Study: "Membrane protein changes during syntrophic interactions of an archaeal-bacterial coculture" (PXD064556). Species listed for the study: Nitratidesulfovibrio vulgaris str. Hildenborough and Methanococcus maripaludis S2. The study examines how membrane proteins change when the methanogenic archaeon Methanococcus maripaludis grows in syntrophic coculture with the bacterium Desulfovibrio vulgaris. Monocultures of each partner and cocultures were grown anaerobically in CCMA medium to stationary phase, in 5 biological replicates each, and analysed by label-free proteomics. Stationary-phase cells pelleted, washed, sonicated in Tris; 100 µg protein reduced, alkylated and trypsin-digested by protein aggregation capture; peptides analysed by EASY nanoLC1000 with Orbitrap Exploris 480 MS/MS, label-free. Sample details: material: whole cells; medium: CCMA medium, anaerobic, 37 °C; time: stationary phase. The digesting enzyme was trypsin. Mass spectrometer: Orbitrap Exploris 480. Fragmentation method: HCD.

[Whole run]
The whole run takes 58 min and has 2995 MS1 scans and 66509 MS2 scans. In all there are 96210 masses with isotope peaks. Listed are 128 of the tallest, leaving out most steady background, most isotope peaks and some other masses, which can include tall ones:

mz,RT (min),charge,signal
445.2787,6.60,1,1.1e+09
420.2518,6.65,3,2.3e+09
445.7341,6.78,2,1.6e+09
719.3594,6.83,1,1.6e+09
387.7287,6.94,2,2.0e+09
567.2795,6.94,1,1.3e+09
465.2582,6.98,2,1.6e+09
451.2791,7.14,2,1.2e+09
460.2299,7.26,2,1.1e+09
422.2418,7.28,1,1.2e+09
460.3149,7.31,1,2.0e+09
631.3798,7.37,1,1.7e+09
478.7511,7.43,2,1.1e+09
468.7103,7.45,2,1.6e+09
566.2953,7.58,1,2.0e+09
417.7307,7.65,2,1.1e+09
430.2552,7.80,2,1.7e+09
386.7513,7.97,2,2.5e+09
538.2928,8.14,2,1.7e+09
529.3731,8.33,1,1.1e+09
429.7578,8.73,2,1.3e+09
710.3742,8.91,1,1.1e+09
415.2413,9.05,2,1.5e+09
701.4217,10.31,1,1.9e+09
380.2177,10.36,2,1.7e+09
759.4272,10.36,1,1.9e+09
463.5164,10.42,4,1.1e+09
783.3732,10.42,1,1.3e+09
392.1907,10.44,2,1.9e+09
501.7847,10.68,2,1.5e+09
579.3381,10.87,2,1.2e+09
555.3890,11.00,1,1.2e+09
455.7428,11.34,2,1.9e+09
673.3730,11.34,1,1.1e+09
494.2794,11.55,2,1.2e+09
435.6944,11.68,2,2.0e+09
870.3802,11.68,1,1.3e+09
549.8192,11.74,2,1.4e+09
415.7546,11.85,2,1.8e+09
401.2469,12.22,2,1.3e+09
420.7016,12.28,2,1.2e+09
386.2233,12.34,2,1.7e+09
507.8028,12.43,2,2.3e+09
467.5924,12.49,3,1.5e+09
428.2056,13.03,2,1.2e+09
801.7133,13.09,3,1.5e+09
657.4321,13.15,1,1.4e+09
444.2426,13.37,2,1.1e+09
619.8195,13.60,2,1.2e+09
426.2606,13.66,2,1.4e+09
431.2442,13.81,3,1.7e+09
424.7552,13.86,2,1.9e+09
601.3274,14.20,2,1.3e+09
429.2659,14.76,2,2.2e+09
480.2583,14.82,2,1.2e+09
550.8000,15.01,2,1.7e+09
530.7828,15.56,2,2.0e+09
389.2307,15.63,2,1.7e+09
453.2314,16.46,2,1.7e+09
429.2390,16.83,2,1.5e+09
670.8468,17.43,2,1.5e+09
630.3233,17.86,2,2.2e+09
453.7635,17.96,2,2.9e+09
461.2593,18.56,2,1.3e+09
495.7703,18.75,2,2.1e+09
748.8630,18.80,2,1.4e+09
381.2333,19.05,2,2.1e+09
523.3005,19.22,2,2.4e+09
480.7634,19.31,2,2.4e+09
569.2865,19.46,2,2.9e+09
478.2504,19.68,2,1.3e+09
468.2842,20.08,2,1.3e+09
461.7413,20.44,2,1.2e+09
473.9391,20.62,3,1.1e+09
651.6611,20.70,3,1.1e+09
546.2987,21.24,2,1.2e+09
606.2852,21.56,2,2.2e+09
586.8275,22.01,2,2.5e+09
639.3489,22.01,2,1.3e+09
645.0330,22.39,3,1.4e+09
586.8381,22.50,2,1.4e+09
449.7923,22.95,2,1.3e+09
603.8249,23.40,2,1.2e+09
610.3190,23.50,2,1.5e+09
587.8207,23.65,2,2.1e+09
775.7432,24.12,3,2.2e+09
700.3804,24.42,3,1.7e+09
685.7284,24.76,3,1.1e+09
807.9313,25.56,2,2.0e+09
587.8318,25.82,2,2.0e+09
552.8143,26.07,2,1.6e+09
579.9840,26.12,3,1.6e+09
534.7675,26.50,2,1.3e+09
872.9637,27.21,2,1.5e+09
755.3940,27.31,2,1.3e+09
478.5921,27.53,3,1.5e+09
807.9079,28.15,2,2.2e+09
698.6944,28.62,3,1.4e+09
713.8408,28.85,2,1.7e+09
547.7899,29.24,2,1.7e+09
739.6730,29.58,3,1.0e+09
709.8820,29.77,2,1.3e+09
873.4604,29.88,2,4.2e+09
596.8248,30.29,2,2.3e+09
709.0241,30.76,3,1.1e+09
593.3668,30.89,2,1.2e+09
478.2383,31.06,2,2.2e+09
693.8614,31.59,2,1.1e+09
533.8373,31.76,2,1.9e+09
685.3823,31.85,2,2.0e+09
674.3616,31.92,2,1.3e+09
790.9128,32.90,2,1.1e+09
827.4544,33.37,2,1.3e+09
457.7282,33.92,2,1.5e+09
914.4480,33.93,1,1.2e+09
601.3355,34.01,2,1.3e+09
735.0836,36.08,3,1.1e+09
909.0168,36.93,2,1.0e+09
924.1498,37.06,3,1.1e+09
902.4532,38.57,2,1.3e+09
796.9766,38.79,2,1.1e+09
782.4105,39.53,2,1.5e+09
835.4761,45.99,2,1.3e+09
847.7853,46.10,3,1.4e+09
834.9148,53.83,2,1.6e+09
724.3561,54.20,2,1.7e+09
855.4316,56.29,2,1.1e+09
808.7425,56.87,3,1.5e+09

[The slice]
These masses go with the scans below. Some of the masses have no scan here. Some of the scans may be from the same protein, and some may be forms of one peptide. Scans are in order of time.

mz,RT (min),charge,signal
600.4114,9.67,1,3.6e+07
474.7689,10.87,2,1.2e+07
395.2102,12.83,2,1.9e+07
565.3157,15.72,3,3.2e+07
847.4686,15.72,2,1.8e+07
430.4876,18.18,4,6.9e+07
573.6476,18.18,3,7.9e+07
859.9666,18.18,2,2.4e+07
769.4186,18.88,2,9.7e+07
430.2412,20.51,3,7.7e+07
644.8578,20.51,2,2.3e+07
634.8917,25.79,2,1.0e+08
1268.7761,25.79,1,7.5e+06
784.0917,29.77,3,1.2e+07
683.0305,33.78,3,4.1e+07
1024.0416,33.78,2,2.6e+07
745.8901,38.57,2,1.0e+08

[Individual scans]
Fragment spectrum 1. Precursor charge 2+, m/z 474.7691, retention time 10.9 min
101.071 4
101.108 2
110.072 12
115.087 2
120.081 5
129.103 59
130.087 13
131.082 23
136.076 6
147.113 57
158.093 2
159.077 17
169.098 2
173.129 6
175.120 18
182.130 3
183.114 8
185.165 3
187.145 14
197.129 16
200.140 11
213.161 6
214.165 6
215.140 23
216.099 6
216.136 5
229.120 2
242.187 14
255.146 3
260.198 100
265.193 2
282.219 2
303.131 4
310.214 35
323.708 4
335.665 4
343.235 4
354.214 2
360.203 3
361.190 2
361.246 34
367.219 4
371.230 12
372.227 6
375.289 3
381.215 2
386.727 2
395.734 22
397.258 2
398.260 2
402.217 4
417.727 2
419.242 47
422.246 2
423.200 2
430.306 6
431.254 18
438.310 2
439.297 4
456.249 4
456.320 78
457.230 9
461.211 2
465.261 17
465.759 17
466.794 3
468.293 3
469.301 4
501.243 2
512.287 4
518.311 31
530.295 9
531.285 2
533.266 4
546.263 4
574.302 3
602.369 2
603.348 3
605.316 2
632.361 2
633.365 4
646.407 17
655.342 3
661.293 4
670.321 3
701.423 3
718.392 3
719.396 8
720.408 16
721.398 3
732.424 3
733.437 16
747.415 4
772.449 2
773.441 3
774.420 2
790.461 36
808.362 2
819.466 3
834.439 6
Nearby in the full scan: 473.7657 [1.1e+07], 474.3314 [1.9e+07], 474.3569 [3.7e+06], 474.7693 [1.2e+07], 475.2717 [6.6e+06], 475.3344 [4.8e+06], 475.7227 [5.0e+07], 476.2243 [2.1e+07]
Ranking:
* SAGSKVPFR - 0.99
Protein: Aspartate-semialdehyde dehydrogenase (asd, Q726Q8, Nitratidesulfovibrio vulgaris)
Assigned peaks:
m/z 101.108: immonium K
m/z 120.081: immonium F
m/z 131.082: a2
m/z 158.093: y1-NH3
m/z 159.077: b2
m/z 175.120: y1
m/z 216.099: b3
m/z 303.131: b4
m/z 323.708: y5(2+)
m/z 367.219: y6(2+)
m/z 372.227: int(GSKV)
m/z 386.727: y7-H2O(2+)
m/z 395.734: y7(2+)
m/z 402.217: y3-NH3
m/z 419.242: y3
m/z 422.246: y8-H2O(2+)
m/z 431.254: y8(2+)
m/z 465.759: p-H2O(2+)
m/z 512.287: b6-H2O
m/z 518.311: y4
m/z 530.295: b6
m/z 646.407: y5
m/z 733.437: y6
m/z 772.449: y7-H2O
m/z 774.420: b8
m/z 790.461: y7

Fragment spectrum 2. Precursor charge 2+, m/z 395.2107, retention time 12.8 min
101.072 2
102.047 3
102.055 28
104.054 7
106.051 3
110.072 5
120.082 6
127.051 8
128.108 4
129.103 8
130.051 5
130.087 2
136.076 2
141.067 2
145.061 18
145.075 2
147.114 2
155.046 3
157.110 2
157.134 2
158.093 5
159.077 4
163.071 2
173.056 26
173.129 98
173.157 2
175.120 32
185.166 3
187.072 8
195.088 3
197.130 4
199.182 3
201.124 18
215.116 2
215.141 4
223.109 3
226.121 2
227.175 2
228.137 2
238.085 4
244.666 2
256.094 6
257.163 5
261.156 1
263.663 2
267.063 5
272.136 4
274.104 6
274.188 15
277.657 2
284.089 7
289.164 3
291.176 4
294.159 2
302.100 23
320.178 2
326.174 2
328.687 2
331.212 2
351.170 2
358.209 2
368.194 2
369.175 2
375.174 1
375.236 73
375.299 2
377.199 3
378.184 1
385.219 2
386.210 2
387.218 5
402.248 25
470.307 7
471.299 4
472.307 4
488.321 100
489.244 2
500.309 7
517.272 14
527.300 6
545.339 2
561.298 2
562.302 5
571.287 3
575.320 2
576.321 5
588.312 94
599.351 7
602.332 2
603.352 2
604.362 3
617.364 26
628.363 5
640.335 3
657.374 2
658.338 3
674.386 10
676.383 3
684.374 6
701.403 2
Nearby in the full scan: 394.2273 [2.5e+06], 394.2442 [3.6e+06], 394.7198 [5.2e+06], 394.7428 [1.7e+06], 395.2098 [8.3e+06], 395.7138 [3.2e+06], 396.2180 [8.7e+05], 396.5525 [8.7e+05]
Ranking:
* DGELTVR - 0.99
Protein: Aspartate-semialdehyde dehydrogenase (asd, Q726Q8, Nitratidesulfovibrio vulgaris)
Assigned peaks:
m/z 102.055: immonium E
m/z 145.061: a2
m/z 155.046: b2-H2O
m/z 157.110: y1-H2O
m/z 158.093: y1-NH3
m/z 159.077: int(GE-CO)
m/z 173.056: b2
m/z 173.129: int(TV-CO)
m/z 175.120: y1
m/z 187.072: int(GE)
m/z 197.130: int(LT-H2O)
m/z 201.124: int(TV)
m/z 215.141: int(LT)
m/z 244.666: y4(2+)
m/z 257.163: y2-NH3
m/z 274.104: a3
m/z 274.188: y2
m/z 284.089: b3-H2O
m/z 302.100: b3
m/z 358.209: y3-NH3
m/z 375.236: y3
m/z 470.307: y4-H2O
m/z 471.299: y4-NH3
m/z 488.321: y4
m/z 599.351: y5-H2O
m/z 617.364: y5
m/z 674.386: y6

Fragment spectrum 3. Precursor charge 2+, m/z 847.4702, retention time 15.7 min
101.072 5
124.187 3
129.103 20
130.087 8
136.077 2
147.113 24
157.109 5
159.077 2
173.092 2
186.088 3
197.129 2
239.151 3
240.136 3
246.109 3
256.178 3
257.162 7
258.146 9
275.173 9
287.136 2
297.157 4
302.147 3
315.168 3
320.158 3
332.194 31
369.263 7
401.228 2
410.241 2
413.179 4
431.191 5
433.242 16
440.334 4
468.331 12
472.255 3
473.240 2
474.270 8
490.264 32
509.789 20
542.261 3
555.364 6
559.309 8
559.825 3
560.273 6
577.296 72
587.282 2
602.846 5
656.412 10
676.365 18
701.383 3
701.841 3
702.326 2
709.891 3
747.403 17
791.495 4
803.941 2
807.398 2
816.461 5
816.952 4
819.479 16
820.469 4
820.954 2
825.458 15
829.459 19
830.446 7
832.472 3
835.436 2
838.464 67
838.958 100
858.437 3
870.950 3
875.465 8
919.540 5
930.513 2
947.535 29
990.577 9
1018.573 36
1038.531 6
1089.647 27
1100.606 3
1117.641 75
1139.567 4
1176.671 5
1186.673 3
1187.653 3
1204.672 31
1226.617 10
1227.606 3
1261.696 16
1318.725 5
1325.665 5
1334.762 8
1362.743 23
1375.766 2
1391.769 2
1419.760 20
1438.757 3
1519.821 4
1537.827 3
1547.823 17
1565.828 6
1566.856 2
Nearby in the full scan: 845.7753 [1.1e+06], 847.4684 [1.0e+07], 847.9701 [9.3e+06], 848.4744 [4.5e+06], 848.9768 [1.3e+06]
Ranking:
* RVIVSTYQAVSGTGQK - 0.99
Protein: Aspartate-semialdehyde dehydrogenase (asd, Q726Q8, Nitratidesulfovibrio vulgaris)
Assigned peaks:
m/z 101.072: immonium Q
m/z 129.103: y1-H2O
m/z 130.087: y1-NH3
m/z 136.077: immonium Y
m/z 147.113: y1
m/z 159.077: int(GT)
m/z 186.088: int(GQ)
m/z 239.151: b2-NH3
m/z 246.109: int(SGT)
m/z 256.178: b2
m/z 257.162: y2-H2O
m/z 258.146: y2-NH3
m/z 275.173: y2
m/z 287.136: int(TGQ)
m/z 315.168: y3-NH3
m/z 332.194: y3
m/z 369.263: b3
m/z 433.242: y4
m/z 440.334: a4
m/z 468.331: b4
m/z 472.255: y5-H2O
m/z 473.240: y5-NH3
m/z 474.270: b8(2+)
m/z 490.264: y5
m/z 509.789: b9(2+)
m/z 555.364: b5
m/z 560.273: y6-NH3
m/z 577.296: y6
m/z 602.846: b11(2+)
m/z 656.412: b6
m/z 676.365: y7
m/z 701.383: b14-H2O(2+)
m/z 747.403: y8
m/z 819.479: b7
m/z 838.464: p-H2O(2+)
m/z 838.958: p-NH3(2+)
m/z 858.437: y9-NH3
m/z 875.465: y9
m/z 919.540: a8
m/z 930.513: b8-NH3
m/z 947.535: b8
m/z 990.577: a9
m/z 1018.573: b9
m/z 1038.531: y10
m/z 1089.647: a10
m/z 1100.606: b10-NH3
m/z 1117.641: b10
m/z 1139.567: y11
m/z 1176.671: a11
m/z 1186.673: b11-H2O
m/z 1187.653: b11-NH3
m/z 1204.672: b11
m/z 1226.617: y12
m/z 1261.696: b12
m/z 1325.665: y13
m/z 1362.743: b13
m/z 1391.769: a14
m/z 1419.760: b14
m/z 1438.757: y14
m/z 1519.821: y15-H2O
m/z 1537.827: y15
m/z 1547.823: b15

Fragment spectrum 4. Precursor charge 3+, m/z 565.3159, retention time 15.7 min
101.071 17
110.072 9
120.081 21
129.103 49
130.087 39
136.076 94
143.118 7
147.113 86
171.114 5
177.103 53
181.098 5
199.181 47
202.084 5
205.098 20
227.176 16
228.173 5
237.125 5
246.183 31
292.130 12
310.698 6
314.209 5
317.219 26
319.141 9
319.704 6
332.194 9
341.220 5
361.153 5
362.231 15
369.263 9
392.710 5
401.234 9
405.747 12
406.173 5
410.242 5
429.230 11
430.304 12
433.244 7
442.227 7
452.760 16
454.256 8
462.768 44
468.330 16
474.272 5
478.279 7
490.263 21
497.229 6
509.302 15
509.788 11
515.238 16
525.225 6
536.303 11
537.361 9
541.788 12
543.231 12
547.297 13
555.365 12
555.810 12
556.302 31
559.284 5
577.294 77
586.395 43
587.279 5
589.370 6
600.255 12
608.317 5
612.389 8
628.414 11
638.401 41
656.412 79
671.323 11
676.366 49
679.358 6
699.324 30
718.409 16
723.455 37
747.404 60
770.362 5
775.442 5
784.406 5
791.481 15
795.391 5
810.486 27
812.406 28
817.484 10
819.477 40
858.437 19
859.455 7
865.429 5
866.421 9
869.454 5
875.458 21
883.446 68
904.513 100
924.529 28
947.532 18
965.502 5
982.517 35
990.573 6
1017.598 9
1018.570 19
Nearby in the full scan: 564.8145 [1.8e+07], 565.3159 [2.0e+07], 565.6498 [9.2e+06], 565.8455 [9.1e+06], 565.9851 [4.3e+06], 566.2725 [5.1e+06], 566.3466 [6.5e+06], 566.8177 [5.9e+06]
Same neutral mass as scan 3, at another charge and at about the same time. Shared peaks include scan 3's y1, y3, y4, y5, y6, y7, y8 and y9.
Ranking:
* RVIVSTYQAVSGTGQK - 0.99
Protein: Aspartate-semialdehyde dehydrogenase (asd, Q726Q8, Nitratidesulfovibrio vulgaris)
Assigned peaks:
m/z 101.071: immonium Q
m/z 129.103: y1-H2O
m/z 130.087: y1-NH3
m/z 136.076: immonium Y
m/z 147.113: y1
m/z 237.125: y5-NH3(2+)
m/z 319.704: b6-H2O(2+)
m/z 332.194: y3
m/z 369.263: b3
m/z 401.234: b7-H2O(2+)
m/z 410.242: b7(2+)
m/z 429.230: y9-H2O(2+)
m/z 433.244: y4
m/z 468.330: b4
m/z 474.272: b8(2+)
m/z 490.263: y5
m/z 509.788: b9(2+)
m/z 555.365: b5
m/z 559.284: y6-H2O
m/z 577.294: y6
m/z 628.414: a6
m/z 638.401: b6-H2O
m/z 656.412: b6
m/z 676.366: y7
m/z 747.404: y8
m/z 791.481: a7
m/z 819.477: b7
m/z 858.437: y9-NH3
m/z 875.458: y9
m/z 947.532: b8
m/z 990.573: a9
m/z 1018.570: b9
Looks chimeric with: GFNSHGVIAVK/2 at m/z 564.81, with b2 205.098, y2 246.183, y3 317.219, b3 319.141, b4 406.173, y4 430.304, b5 543.231, y6 586.395, b6 600.255, b7 699.324, y7 723.455, y8 810.486, b8 812.406, b9 883.446, y9 924.529, b10 982.517

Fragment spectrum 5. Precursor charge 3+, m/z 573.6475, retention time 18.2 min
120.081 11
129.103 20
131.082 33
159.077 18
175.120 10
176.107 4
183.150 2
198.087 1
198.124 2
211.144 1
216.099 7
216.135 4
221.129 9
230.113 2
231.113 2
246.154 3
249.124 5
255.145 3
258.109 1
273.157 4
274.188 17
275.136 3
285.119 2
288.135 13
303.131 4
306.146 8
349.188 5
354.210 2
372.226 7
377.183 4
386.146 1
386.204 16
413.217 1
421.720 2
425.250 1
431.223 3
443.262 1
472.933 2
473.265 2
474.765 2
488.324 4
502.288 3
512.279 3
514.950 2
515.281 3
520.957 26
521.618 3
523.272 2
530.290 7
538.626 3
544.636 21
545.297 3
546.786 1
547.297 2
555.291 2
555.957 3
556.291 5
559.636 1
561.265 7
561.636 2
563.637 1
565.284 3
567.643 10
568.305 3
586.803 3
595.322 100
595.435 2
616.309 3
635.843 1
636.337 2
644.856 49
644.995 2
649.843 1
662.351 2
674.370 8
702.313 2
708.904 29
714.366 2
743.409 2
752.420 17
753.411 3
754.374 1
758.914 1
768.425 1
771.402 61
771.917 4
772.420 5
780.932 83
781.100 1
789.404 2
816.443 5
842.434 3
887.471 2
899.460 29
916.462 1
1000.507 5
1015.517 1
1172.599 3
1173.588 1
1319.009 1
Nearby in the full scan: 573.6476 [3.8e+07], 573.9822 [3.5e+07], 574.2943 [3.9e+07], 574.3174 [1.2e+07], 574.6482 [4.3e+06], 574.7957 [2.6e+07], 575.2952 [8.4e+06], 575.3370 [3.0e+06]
Compared with scan 1, the neutral mass is about 770.40 Da heavier. The peaks in common include scan 1's b2, b3, b4, b6 and y1. Moved by the same mass, divided by the ion's charge: that scan's y5(2+) to 708.904 (y12(2+) here), y6(2+) to 752.420 (y13(2+) here), y7(2+) to 780.932 (y14(2+) here), y8(2+) to 816.443 (y15(2+) here).
Ranking:
* SAGSKVPFRDGELTVR - 0.99
Protein: Aspartate-semialdehyde dehydrogenase (asd, Q726Q8, Nitratidesulfovibrio vulgaris)
Assigned peaks:
m/z 120.081: immonium F
m/z 131.082: a2
m/z 159.077: b2
m/z 175.120: y1
m/z 198.087: b3-H2O
m/z 198.124: int(SK-H2O)
m/z 216.099: b3
m/z 216.135: int(SK)
m/z 255.145: int(GSK-H2O)
m/z 273.157: int(GSK)
m/z 274.188: y2
m/z 275.136: a4
m/z 285.119: b4-H2O
m/z 303.131: b4
m/z 372.226: int(GSKV)
m/z 386.204: y7-H2O(2+)
m/z 413.217: b5-H2O
m/z 431.223: b5
m/z 473.265: y8(2+)
m/z 488.324: y4
m/z 512.279: b6-H2O
m/z 520.957: y14(3+)
m/z 523.272: b10(2+)
m/z 530.290: b6
m/z 544.636: y15(3+)
m/z 567.643: p-H2O(3+)
m/z 586.803: y10-NH3(2+)
m/z 595.322: y10(2+)
m/z 616.309: b12(2+)
m/z 636.337: y11-NH3(2+)
m/z 644.856: y11(2+)
m/z 708.904: y12(2+)
m/z 714.366: b14-H2O(2+)
m/z 743.409: y13-H2O(2+)
m/z 752.420: y13(2+)
m/z 771.402: y7-H2O
m/z 772.420: y14-NH3(2+)
m/z 780.932: y14(2+)
m/z 816.443: y15(2+)
m/z 1172.599: y10-NH3
Looks chimeric with: FTGAPLGEEAR/2 at m/z 574.29, with b2 249.124, b3 306.146, b4 377.183, y5 561.265, y8 842.434, y9 899.460, y10 1000.507

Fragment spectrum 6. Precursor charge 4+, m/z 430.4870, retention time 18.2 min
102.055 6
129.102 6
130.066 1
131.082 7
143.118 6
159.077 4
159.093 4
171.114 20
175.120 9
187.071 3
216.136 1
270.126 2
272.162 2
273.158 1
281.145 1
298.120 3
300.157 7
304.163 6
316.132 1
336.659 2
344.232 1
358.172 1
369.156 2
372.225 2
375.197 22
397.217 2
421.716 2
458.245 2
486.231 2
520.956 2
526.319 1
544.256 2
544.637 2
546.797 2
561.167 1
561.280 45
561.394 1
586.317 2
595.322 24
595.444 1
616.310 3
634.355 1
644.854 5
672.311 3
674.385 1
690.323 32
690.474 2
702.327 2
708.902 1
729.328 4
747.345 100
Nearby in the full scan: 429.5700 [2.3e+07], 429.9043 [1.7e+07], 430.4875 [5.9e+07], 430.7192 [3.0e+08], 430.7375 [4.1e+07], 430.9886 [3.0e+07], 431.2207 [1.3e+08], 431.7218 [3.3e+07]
Same neutral mass as scan 5, at another charge and at about the same time. The peaks in common include scan 5's b2, b12(2+), y1, y10(2+), y11(2+), y12(2+), y14(3+) and y15(3+).
Ranking:
* SAGSKVPFRDGELTVR - 0.99
Protein: Aspartate-semialdehyde dehydrogenase (asd, Q726Q8, Nitratidesulfovibrio vulgaris)
Assigned peaks:
m/z 102.055: immonium E
m/z 131.082: a2
m/z 159.077: b2
m/z 175.120: y1
m/z 397.217: y10(3+)
m/z 520.956: y14(3+)
m/z 544.637: y15(3+)
m/z 546.797: y9(2+)
m/z 586.317: y10-H2O(2+)
m/z 595.322: y10(2+)
m/z 616.310: b12(2+)
m/z 644.854: y11(2+)
m/z 674.385: y6
m/z 708.902: y12(2+)
Looks chimeric with: LGEWAER/2 at m/z 430.72, with b2 171.114, b3 300.157, y2 304.163, y3 375.197, y4 561.280, y5 690.323, y6 747.345

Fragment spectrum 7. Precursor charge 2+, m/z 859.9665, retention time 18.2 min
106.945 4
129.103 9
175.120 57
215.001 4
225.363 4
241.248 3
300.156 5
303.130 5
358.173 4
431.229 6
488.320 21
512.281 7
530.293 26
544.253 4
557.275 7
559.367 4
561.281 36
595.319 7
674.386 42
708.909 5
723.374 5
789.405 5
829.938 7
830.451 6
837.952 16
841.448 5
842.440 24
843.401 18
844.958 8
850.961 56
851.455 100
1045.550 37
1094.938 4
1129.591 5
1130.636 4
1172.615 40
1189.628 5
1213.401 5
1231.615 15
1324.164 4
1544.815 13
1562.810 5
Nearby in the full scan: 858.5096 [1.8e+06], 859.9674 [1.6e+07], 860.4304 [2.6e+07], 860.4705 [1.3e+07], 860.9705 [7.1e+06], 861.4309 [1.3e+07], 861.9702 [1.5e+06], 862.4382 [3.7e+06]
The same neutral mass as scan 6, in a different charge state and at about the same time. The peaks in common include scan 6's y1, y6, y10(2+) and y12(2+).
Ranking:
* SAGSKVPFRDGELTVR - 0.99
Protein: Aspartate-semialdehyde dehydrogenase (asd, Q726Q8, Nitratidesulfovibrio vulgaris)
Assigned peaks:
m/z 175.120: y1
m/z 300.156: int(GEL)
m/z 303.130: b4
m/z 431.229: b5
m/z 488.320: y4
m/z 512.281: b6-H2O
m/z 530.293: b6
m/z 595.319: y10(2+)
m/z 674.386: y6
m/z 708.909: y12(2+)
m/z 723.374: b14(2+)
m/z 789.405: y7
m/z 850.961: p-H2O(2+)
m/z 851.455: p-NH3(2+)
m/z 1045.550: b10
m/z 1172.615: y10-NH3
m/z 1189.628: y10
m/z 1231.615: b12
m/z 1544.815: b15

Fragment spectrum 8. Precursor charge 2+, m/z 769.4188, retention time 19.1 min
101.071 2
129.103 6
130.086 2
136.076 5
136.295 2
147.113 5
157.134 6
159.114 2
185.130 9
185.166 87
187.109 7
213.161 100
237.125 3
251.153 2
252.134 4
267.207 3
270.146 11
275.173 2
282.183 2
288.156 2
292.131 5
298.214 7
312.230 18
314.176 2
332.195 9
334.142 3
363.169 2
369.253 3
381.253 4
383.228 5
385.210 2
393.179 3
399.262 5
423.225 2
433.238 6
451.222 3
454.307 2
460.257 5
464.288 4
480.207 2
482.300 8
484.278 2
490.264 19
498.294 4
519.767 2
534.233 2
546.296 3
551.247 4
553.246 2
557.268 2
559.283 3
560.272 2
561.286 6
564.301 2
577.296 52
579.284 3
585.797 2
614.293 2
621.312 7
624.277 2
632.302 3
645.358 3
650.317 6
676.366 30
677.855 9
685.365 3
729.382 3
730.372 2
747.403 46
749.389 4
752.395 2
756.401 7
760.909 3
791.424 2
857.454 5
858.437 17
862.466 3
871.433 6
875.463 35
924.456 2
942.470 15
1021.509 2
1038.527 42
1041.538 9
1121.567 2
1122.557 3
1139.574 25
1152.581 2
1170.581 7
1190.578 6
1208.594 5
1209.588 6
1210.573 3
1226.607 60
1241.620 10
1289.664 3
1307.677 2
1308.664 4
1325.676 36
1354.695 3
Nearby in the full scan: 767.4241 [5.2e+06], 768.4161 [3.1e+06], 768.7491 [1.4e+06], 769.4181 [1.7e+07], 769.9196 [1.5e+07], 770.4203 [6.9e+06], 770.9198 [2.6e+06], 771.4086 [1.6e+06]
Relative to scan 3, the neutral mass is about 156.10 Da lighter. Shared peaks include scan 3's y6, y7, y8, y9, y10, y11, y12 and y13. Shifted by that mass: scan 3's b3 to 213.161 (b2 here), b4 to 312.230 (b3 here), b5 to 399.262 (b4 here), b9 to 862.466 (b8 here).
Ranking:
* VIVSTYQAVSGTGQK - 0.99
Protein: Aspartate-semialdehyde dehydrogenase (asd, Q726Q8, Nitratidesulfovibrio vulgaris)
Assigned peaks:
m/z 101.071: immonium Q
m/z 129.103: y1-H2O
m/z 130.086: y1-NH3
m/z 136.076: immonium Y
m/z 147.113: y1
m/z 159.114: int(VS-CO)
m/z 185.166: a2
m/z 187.109: int(VS)
m/z 213.161: b2
m/z 270.146: int(VST-H2O)
m/z 275.173: y2
m/z 288.156: int(VST)
m/z 292.131: int(YQ)
m/z 312.230: b3
m/z 332.195: y3
m/z 363.169: int(YQA)
m/z 381.253: b4-H2O
m/z 393.179: int(TYQ)
m/z 399.262: b4
m/z 433.238: y4
m/z 451.222: int(VSTY)
m/z 482.300: b5-H2O
m/z 490.264: y5
m/z 519.767: y10(2+)
m/z 559.283: y6-H2O
m/z 560.272: y6-NH3
m/z 561.286: y11-H2O(2+)
m/z 577.296: y6
m/z 645.358: b6-H2O
m/z 676.366: y7
m/z 730.372: y8-NH3
m/z 747.403: y8
m/z 760.909: p-NH3(2+)
m/z 857.454: y9-H2O
m/z 858.437: y9-NH3
m/z 862.466: b8
m/z 875.463: y9
m/z 1021.509: y10-NH3
m/z 1038.527: y10
m/z 1121.567: y11-H2O
m/z 1122.557: y11-NH3
m/z 1139.574: y11
m/z 1208.594: y12-H2O
m/z 1209.588: y12-NH3
m/z 1226.607: y12
m/z 1307.677: y13-H2O
m/z 1325.676: y13

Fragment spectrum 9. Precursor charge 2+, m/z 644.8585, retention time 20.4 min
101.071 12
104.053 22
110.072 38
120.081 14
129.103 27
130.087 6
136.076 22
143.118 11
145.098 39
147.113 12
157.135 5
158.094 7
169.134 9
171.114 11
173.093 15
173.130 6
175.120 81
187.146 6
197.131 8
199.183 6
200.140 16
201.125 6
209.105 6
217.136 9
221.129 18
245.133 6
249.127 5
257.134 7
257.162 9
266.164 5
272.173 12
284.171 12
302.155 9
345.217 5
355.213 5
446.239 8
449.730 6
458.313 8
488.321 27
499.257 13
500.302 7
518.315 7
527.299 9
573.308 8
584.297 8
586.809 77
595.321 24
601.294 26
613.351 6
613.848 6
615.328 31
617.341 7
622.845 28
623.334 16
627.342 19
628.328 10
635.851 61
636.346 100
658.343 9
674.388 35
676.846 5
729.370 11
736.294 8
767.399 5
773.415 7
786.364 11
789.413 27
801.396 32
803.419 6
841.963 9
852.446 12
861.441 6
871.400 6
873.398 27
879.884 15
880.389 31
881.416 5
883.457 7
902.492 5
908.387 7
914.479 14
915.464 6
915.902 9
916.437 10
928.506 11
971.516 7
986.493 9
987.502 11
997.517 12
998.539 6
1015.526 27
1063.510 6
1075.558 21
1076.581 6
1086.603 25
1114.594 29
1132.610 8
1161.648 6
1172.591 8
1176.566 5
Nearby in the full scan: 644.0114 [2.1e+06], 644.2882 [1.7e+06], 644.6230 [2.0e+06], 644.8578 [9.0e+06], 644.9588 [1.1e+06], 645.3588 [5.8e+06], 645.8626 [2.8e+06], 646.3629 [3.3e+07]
Against scan 7, the neutral mass is about 430.22 Da lighter. Recurring here: scan 7's y1, y4, y6, y7 and y10(2+). Shifted by that mass: that scan's b10 to 615.328 (b5 here), b12 to 801.396 (b7 here), b15 to 1114.594 (b10 here).
Ranking:
* VPFRDGELTVR - 0.99
Protein: Aspartate-semialdehyde dehydrogenase (asd, Q726Q8, Nitratidesulfovibrio vulgaris)
Assigned peaks:
m/z 120.081: immonium F
m/z 158.094: y1-NH3
m/z 169.134: a2
m/z 173.130: int(TV-CO)
m/z 175.120: y1
m/z 197.131: b2
m/z 201.125: int(TV)
m/z 257.162: y2-NH3
m/z 488.321: y4
m/z 499.257: b9-H2O(2+)
m/z 500.302: b4
m/z 586.809: y10-NH3(2+)
m/z 595.321: y10(2+)
m/z 615.328: b5
m/z 635.851: p-H2O(2+)
m/z 636.346: p-NH3(2+)
m/z 674.388: y6
m/z 789.413: y7
m/z 801.396: b7
m/z 914.479: b8
m/z 997.517: b9-H2O
m/z 1015.526: b9
m/z 1075.558: y9-NH3
m/z 1086.603: a10
m/z 1114.594: b10

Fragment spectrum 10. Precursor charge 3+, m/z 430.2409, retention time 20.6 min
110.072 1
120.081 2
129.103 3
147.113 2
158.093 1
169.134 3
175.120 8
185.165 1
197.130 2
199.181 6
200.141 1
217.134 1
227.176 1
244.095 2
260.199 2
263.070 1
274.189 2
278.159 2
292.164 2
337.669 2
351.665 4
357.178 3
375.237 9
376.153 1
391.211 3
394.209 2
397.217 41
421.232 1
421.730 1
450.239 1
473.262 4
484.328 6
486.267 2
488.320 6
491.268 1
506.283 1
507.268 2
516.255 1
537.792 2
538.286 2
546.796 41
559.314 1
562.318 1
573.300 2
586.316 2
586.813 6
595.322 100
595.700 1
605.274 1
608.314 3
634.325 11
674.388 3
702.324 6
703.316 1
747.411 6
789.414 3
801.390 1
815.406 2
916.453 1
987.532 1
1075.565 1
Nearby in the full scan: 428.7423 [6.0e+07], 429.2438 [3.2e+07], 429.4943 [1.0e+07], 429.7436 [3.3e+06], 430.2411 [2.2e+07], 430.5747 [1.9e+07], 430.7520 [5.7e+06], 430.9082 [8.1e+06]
The same neutral mass as scan 9, in a different charge state and at about the same time. Shared peaks include that scan's b2, b7, y1, y4, y6, y7 and y10(2+).
Ranking:
* VPFRDGELTVR - 0.99
Protein: Aspartate-semialdehyde dehydrogenase (asd, Q726Q8, Nitratidesulfovibrio vulgaris)
Assigned peaks:
m/z 120.081: immonium F
m/z 158.093: y1-NH3
m/z 169.134: a2
m/z 175.120: y1
m/z 197.130: b2
m/z 274.189: y2
m/z 375.237: y3
m/z 397.217: y10(3+)
m/z 473.262: y8(2+)
m/z 488.320: y4
m/z 516.255: int(PFRD)
m/z 537.792: y9-H2O(2+)
m/z 538.286: y9-NH3(2+)
m/z 546.796: y9(2+)
m/z 586.316: y10-H2O(2+)
m/z 586.813: y10-NH3(2+)
m/z 595.322: y10(2+)
m/z 674.388: y6
m/z 702.324: int(PFRDGE)
m/z 789.414: y7
m/z 801.390: b7
m/z 1075.565: y9-NH3

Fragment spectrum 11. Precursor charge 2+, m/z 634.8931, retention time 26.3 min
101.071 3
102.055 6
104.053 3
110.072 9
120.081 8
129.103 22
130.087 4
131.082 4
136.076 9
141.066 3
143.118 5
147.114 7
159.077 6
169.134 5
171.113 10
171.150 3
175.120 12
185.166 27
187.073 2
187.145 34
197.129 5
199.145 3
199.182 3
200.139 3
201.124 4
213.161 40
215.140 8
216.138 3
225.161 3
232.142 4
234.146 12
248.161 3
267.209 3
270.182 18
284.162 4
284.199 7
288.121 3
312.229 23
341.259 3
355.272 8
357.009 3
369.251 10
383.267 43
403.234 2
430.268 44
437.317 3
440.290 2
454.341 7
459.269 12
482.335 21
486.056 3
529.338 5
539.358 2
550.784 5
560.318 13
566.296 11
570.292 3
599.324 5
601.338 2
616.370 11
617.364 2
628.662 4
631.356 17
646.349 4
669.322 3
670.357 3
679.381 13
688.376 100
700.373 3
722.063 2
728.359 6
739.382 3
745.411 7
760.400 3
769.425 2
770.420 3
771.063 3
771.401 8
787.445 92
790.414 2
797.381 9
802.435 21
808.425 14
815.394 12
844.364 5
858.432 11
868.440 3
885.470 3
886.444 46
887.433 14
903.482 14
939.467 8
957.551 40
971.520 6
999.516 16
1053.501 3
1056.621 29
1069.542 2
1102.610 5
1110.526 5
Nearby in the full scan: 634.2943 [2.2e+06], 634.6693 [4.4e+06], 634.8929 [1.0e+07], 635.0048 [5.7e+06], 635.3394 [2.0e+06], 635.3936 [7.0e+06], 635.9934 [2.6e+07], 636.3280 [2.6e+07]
Ranking:
* LVVAVVGATGAVGR - 0.99
Protein: Aspartate-semialdehyde dehydrogenase (asd, Q726Q8, Nitratidesulfovibrio vulgaris)
Assigned peaks:
m/z 131.082: int(TG-CO)
m/z 141.066: int(TG-H2O)
m/z 143.118: int(VA-CO)
m/z 159.077: int(TG)
m/z 171.113: int(VA)
m/z 171.150: int(VV-CO)
m/z 175.120: y1
m/z 185.166: a2
m/z 199.145: int(VV)
m/z 213.161: b2
m/z 232.142: y2
m/z 270.182: int(VVA)
m/z 312.229: b3
m/z 355.272: a4
m/z 369.251: int(VVAV)
m/z 383.267: b4
m/z 454.341: a5
m/z 459.269: y5
m/z 482.335: b5
m/z 560.318: y6
m/z 631.356: y7
m/z 688.376: y8
m/z 770.420: y9-NH3
m/z 787.445: y9
m/z 957.551: y11
m/z 1056.621: y12

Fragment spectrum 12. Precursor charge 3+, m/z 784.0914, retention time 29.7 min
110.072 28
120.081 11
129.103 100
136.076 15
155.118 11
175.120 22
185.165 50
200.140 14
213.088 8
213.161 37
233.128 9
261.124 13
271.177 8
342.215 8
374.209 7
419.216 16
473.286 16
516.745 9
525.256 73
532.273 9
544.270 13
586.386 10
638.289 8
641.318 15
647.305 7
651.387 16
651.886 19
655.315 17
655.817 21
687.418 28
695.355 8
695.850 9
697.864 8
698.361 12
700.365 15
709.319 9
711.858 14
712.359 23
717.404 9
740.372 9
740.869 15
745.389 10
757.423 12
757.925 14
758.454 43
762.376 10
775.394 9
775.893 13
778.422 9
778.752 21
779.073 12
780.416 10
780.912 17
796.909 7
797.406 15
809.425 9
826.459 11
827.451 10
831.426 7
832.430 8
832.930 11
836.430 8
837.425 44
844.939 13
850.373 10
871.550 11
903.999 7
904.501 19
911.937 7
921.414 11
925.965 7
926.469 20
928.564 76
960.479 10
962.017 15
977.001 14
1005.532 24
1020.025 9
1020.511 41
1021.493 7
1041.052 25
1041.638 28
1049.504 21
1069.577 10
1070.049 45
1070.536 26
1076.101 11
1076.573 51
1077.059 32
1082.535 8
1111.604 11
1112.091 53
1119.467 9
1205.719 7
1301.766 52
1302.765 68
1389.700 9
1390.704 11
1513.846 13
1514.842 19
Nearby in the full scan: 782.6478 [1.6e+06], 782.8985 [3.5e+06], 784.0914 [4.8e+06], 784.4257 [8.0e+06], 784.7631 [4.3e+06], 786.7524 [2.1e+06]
Compared with scan 8, the neutral mass is about 812.43 Da heavier. Shared peaks include scan 8's b2. Shifted by that mass, divided by the ion's charge: that scan's y6 to 1389.700 (y13 here), y10(2+) to 925.965 (y17(2+) here).
Ranking:
* VIVSTYQAVSGTGQKAIDELDR - 0.90
Protein: Aspartate-semialdehyde dehydrogenase (asd, Q726Q8, Nitratidesulfovibrio vulgaris)
Assigned peaks:
m/z 136.076: immonium Y
m/z 175.120: y1
m/z 185.165: a2
m/z 213.161: b2
m/z 532.273: y4
m/z 647.305: y5
m/z 695.355: y13(2+)
m/z 695.850: y13(2+) M+1
m/z 780.416: y15(2+)
m/z 780.912: y15(2+) M+1
m/z 831.426: y7
m/z 925.965: y17(2+)
m/z 1020.025: y19(2+)
m/z 1069.577: y9-H2O
m/z 1070.536: y9-NH3
m/z 1389.700: y13
m/z 1390.704: y13 M+1

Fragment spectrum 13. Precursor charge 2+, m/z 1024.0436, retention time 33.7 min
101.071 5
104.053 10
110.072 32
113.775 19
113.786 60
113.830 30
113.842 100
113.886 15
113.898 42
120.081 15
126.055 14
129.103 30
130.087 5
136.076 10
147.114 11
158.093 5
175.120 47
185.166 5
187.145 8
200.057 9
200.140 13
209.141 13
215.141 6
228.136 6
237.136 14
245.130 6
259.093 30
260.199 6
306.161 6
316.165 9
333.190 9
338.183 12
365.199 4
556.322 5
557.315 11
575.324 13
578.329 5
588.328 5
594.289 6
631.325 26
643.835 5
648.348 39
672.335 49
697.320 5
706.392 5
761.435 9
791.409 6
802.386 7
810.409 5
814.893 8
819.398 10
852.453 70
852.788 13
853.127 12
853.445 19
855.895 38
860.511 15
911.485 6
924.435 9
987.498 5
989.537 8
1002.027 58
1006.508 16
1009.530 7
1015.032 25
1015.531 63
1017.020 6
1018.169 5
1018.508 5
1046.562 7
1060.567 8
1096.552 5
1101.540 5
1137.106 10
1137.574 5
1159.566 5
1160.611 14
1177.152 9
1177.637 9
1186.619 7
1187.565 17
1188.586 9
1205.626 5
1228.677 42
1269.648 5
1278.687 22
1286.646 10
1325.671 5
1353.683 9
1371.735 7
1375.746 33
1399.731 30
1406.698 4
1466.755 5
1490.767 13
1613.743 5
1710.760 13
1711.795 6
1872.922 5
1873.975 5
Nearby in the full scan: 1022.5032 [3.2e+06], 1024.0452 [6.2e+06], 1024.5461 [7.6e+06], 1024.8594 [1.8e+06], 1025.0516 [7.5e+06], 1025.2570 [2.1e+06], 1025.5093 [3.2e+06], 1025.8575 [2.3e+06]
Ranking:
* TLEGRDFPAAEVIPFASAR - 0.99
Protein: Aspartate-semialdehyde dehydrogenase (asd, Q726Q8, Nitratidesulfovibrio vulgaris)
Assigned peaks:
m/z 120.081: immonium F
m/z 158.093: y1-NH3
m/z 175.120: y1
m/z 187.145: a2
m/z 215.141: b2
m/z 316.165: y3-NH3
m/z 333.190: y3
m/z 557.315: b5
m/z 594.289: b11(2+)
m/z 631.325: y6-NH3
m/z 643.835: b12(2+)
m/z 648.348: y6
m/z 672.335: b6
m/z 761.435: y7
m/z 791.409: a7
m/z 802.386: b7-NH3
m/z 819.398: b7
m/z 852.453: y16(2+)
m/z 860.511: y8
m/z 987.498: b9
m/z 989.537: y9
m/z 1015.032: p-H2O(2+)
m/z 1015.531: p-NH3(2+)
m/z 1060.567: y10
m/z 1187.565: b11
m/z 1228.677: y12
m/z 1286.646: b12
m/z 1371.735: a13
m/z 1375.746: y13
m/z 1399.731: b13
m/z 1490.767: y14
m/z 1872.922: b18

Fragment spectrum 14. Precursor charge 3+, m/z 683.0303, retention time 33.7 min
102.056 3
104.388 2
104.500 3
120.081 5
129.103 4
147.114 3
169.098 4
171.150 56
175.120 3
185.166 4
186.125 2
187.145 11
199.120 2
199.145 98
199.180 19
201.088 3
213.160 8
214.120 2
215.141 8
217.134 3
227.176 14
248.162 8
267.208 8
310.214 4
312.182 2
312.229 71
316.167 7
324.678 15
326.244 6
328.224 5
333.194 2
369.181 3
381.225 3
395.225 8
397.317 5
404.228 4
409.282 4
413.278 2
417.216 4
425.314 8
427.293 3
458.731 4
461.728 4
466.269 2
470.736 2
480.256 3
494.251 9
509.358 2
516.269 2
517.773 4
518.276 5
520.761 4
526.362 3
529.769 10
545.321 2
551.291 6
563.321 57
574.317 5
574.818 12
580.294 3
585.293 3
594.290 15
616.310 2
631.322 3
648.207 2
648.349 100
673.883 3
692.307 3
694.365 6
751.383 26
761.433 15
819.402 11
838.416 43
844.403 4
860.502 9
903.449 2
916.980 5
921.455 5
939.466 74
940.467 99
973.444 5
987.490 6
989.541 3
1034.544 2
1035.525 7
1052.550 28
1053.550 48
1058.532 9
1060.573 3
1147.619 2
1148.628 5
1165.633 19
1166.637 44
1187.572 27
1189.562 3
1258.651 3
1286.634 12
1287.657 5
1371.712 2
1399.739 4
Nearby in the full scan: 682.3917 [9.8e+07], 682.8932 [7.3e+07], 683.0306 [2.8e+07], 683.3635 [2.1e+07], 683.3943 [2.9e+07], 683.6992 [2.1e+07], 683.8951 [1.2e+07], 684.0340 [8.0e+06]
The same neutral mass as scan 13, in a different charge state and at about the same time. The peaks in common include that scan's b13, y1, y3, y6, y7, y8, y9 and y10.
Ranking:
* TLEGRDFPAAEVIPFASAR - 0.99
Protein: Aspartate-semialdehyde dehydrogenase (asd, Q726Q8, Nitratidesulfovibrio vulgaris)
Assigned peaks:
m/z 102.056: immonium E
m/z 120.081: immonium F
m/z 175.120: y1
m/z 187.145: a2
m/z 215.141: b2
m/z 310.214: int(VIP)
m/z 316.167: y3-NH3
m/z 324.678: y6(2+)
m/z 333.194: y3
m/z 369.181: int(PAAE)
m/z 381.225: y7(2+)
m/z 404.228: y4
m/z 458.731: b8(2+)
m/z 494.251: b9(2+)
m/z 520.761: b10-H2O(2+)
m/z 529.769: b10(2+)
m/z 551.291: y5
m/z 585.293: b11-H2O(2+)
m/z 594.290: b11(2+)
m/z 631.322: y6-NH3
m/z 648.349: y6
m/z 761.433: y7
m/z 819.402: b7
m/z 860.502: y8
m/z 916.980: y17(2+)
m/z 987.490: b9
m/z 989.541: y9
m/z 1058.532: b10
m/z 1060.573: y10
m/z 1187.572: b11
m/z 1258.651: a12
m/z 1286.634: b12
m/z 1399.739: b13
Looks chimeric with: VVLLTSGMPAFTK/2 at m/z 682.39, with y1 147.114, b2 199.145, y2 248.162, b3 312.229, b4 425.314, y4 466.269, b5 526.362, y5 563.321, y6 694.365, y7 751.383, y8 838.416, y9 939.466, y10 1052.550, y11 1165.633

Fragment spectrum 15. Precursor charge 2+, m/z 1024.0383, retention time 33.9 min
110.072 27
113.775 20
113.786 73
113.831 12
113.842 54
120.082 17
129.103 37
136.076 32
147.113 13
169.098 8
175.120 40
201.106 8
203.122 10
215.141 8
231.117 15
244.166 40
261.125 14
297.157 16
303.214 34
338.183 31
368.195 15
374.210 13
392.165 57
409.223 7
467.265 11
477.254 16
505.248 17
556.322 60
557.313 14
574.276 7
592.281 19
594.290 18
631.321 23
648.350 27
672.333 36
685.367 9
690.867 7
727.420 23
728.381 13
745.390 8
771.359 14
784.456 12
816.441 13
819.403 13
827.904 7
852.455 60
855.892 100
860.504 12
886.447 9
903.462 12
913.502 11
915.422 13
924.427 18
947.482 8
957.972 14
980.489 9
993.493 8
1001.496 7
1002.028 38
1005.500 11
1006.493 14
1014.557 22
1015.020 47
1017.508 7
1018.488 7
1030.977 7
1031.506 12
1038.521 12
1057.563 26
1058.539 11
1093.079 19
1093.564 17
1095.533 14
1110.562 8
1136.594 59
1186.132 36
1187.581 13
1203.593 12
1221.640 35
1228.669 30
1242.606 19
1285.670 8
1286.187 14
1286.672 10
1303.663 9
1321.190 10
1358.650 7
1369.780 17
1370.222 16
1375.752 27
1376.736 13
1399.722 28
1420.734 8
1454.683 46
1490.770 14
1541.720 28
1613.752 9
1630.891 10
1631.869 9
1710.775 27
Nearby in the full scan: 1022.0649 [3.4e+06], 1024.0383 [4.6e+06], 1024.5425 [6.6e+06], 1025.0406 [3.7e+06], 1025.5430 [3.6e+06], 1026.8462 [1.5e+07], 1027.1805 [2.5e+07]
The same neutral mass as scan 14, at another charge and at about the same time. The peaks in common include scan 14's b7, b10, b11, b11(2+), b13, y1, y6 and y8.
Ranking:
* TLEGRDFPAAEVIPFASAR - 0.99
Protein: Aspartate-semialdehyde dehydrogenase (asd, Q726Q8, Nitratidesulfovibrio vulgaris)
Assigned peaks:
m/z 120.082: immonium F
m/z 175.120: y1
m/z 215.141: b2
m/z 557.313: b5
m/z 594.290: b11(2+)
m/z 631.321: y6-NH3
m/z 648.350: y6
m/z 672.333: b6
m/z 819.403: b7
m/z 852.455: y16(2+)
m/z 860.504: y8
m/z 1015.020: p-H2O(2+)
m/z 1058.539: b10
m/z 1187.581: b11
m/z 1228.669: y12
m/z 1375.752: y13
m/z 1399.722: b13
m/z 1490.770: y14
Looks chimeric with: TVHPPLEEMDFVEDYAR/2 at m/z 1024.48, with b3 338.183, y3 409.223, b8 903.462, y14 1710.775

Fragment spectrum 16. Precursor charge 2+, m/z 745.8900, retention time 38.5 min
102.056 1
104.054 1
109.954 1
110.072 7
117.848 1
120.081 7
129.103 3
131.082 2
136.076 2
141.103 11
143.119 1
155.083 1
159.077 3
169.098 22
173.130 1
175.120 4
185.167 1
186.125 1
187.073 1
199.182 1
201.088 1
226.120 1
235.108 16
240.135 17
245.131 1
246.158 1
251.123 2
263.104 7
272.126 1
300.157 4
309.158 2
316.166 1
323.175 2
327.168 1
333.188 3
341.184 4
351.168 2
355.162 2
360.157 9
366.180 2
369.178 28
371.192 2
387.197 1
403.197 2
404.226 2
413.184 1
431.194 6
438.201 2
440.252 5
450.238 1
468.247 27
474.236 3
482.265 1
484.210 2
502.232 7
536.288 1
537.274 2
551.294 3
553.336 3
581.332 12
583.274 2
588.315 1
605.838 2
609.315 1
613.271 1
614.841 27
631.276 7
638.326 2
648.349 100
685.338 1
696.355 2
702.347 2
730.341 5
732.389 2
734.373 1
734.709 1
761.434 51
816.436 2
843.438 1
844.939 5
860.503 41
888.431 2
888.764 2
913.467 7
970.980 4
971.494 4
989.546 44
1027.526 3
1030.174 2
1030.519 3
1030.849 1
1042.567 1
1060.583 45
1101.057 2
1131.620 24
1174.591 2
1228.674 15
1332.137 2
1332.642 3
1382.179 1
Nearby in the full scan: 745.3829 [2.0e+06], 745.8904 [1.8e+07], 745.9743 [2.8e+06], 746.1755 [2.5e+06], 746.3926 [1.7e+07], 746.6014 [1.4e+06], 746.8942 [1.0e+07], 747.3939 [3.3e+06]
Compared with scan 15, the neutral mass is about 556.30 Da lighter. The peaks in common include scan 15's y1, y6, y8 and y12. Shifted by that mass: that scan's b7 to 263.104 (b2 here), b10 to 502.232 (b5 here), b11 to 631.276 (b6 here).
Ranking:
* DFPAAEVIPFASAR - 0.99
Protein: Aspartate-semialdehyde dehydrogenase (asd, Q726Q8, Nitratidesulfovibrio vulgaris)
Assigned peaks:
m/z 102.056: immonium E
m/z 120.081: immonium F
m/z 131.082: int(AS-CO)
m/z 141.103: int(PA-CO)
m/z 159.077: int(AS)
m/z 169.098: int(PA)
m/z 175.120: y1
m/z 201.088: int(AE)
m/z 235.108: a2
m/z 240.135: int(PAA)
m/z 245.131: int(FP)
m/z 246.158: y2
m/z 263.104: b2
m/z 272.126: int(AAE)
m/z 300.157: int(AEV)
m/z 316.166: y3-NH3
m/z 333.188: y3
m/z 360.157: b3
m/z 369.178: int(PAAE)
m/z 371.192: int(AAEV)
m/z 387.197: y4-NH3
m/z 403.197: a4
m/z 404.226: y4
m/z 413.184: b4-H2O
m/z 431.194: b4
m/z 468.247: int(PAAEV)
m/z 474.236: a5
m/z 502.232: b5
m/z 551.294: y5
m/z 581.332: int(PAAEVI)
m/z 605.838: y12-H2O(2+)
m/z 614.841: y12(2+)
m/z 631.276: b6
m/z 648.349: y6
m/z 702.347: a7
m/z 730.341: b7
m/z 761.434: y7
m/z 860.503: y8
m/z 989.546: y9
m/z 1042.567: y10-H2O
m/z 1060.583: y10
m/z 1131.620: y11
m/z 1228.674: y12

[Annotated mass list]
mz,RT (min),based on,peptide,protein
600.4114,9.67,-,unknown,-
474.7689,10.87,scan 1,SAGSKVPFR,asd
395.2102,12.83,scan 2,DGELTVR,asd
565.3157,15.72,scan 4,RVIVSTYQAVSGTGQK,asd
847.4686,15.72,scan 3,RVIVSTYQAVSGTGQK,asd
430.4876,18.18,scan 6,SAGSKVPFRDGELTVR,asd
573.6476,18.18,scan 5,SAGSKVPFRDGELTVR,asd
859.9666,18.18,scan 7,SAGSKVPFRDGELTVR,asd
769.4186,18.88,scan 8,VIVSTYQAVSGTGQK,asd
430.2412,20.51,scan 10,VPFRDGELTVR,asd
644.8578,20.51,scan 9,VPFRDGELTVR,asd
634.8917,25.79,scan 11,LVVAVVGATGAVGR,asd
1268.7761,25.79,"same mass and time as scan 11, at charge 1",LVVAVVGATGAVGR,asd
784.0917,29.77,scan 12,VIVSTYQAVSGTGQKAIDELDR,asd
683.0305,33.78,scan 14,TLEGRDFPAAEVIPFASAR,asd
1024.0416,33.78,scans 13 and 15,TLEGRDFPAAEVIPFASAR,asd
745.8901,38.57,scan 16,DFPAAEVIPFASAR,asd

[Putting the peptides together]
- Scans 1, 2, 3, 4, 5, 6, 7, 8, 9, 10, 11, 12, 13, 14, 15 and 16: 10 peptides of Aspartate-semialdehyde dehydrogenase (asd, Q726Q8, Nitratidesulfovibrio vulgaris). These scans cover residues 6-19, 24-58 and 151-173 of its 349 residues.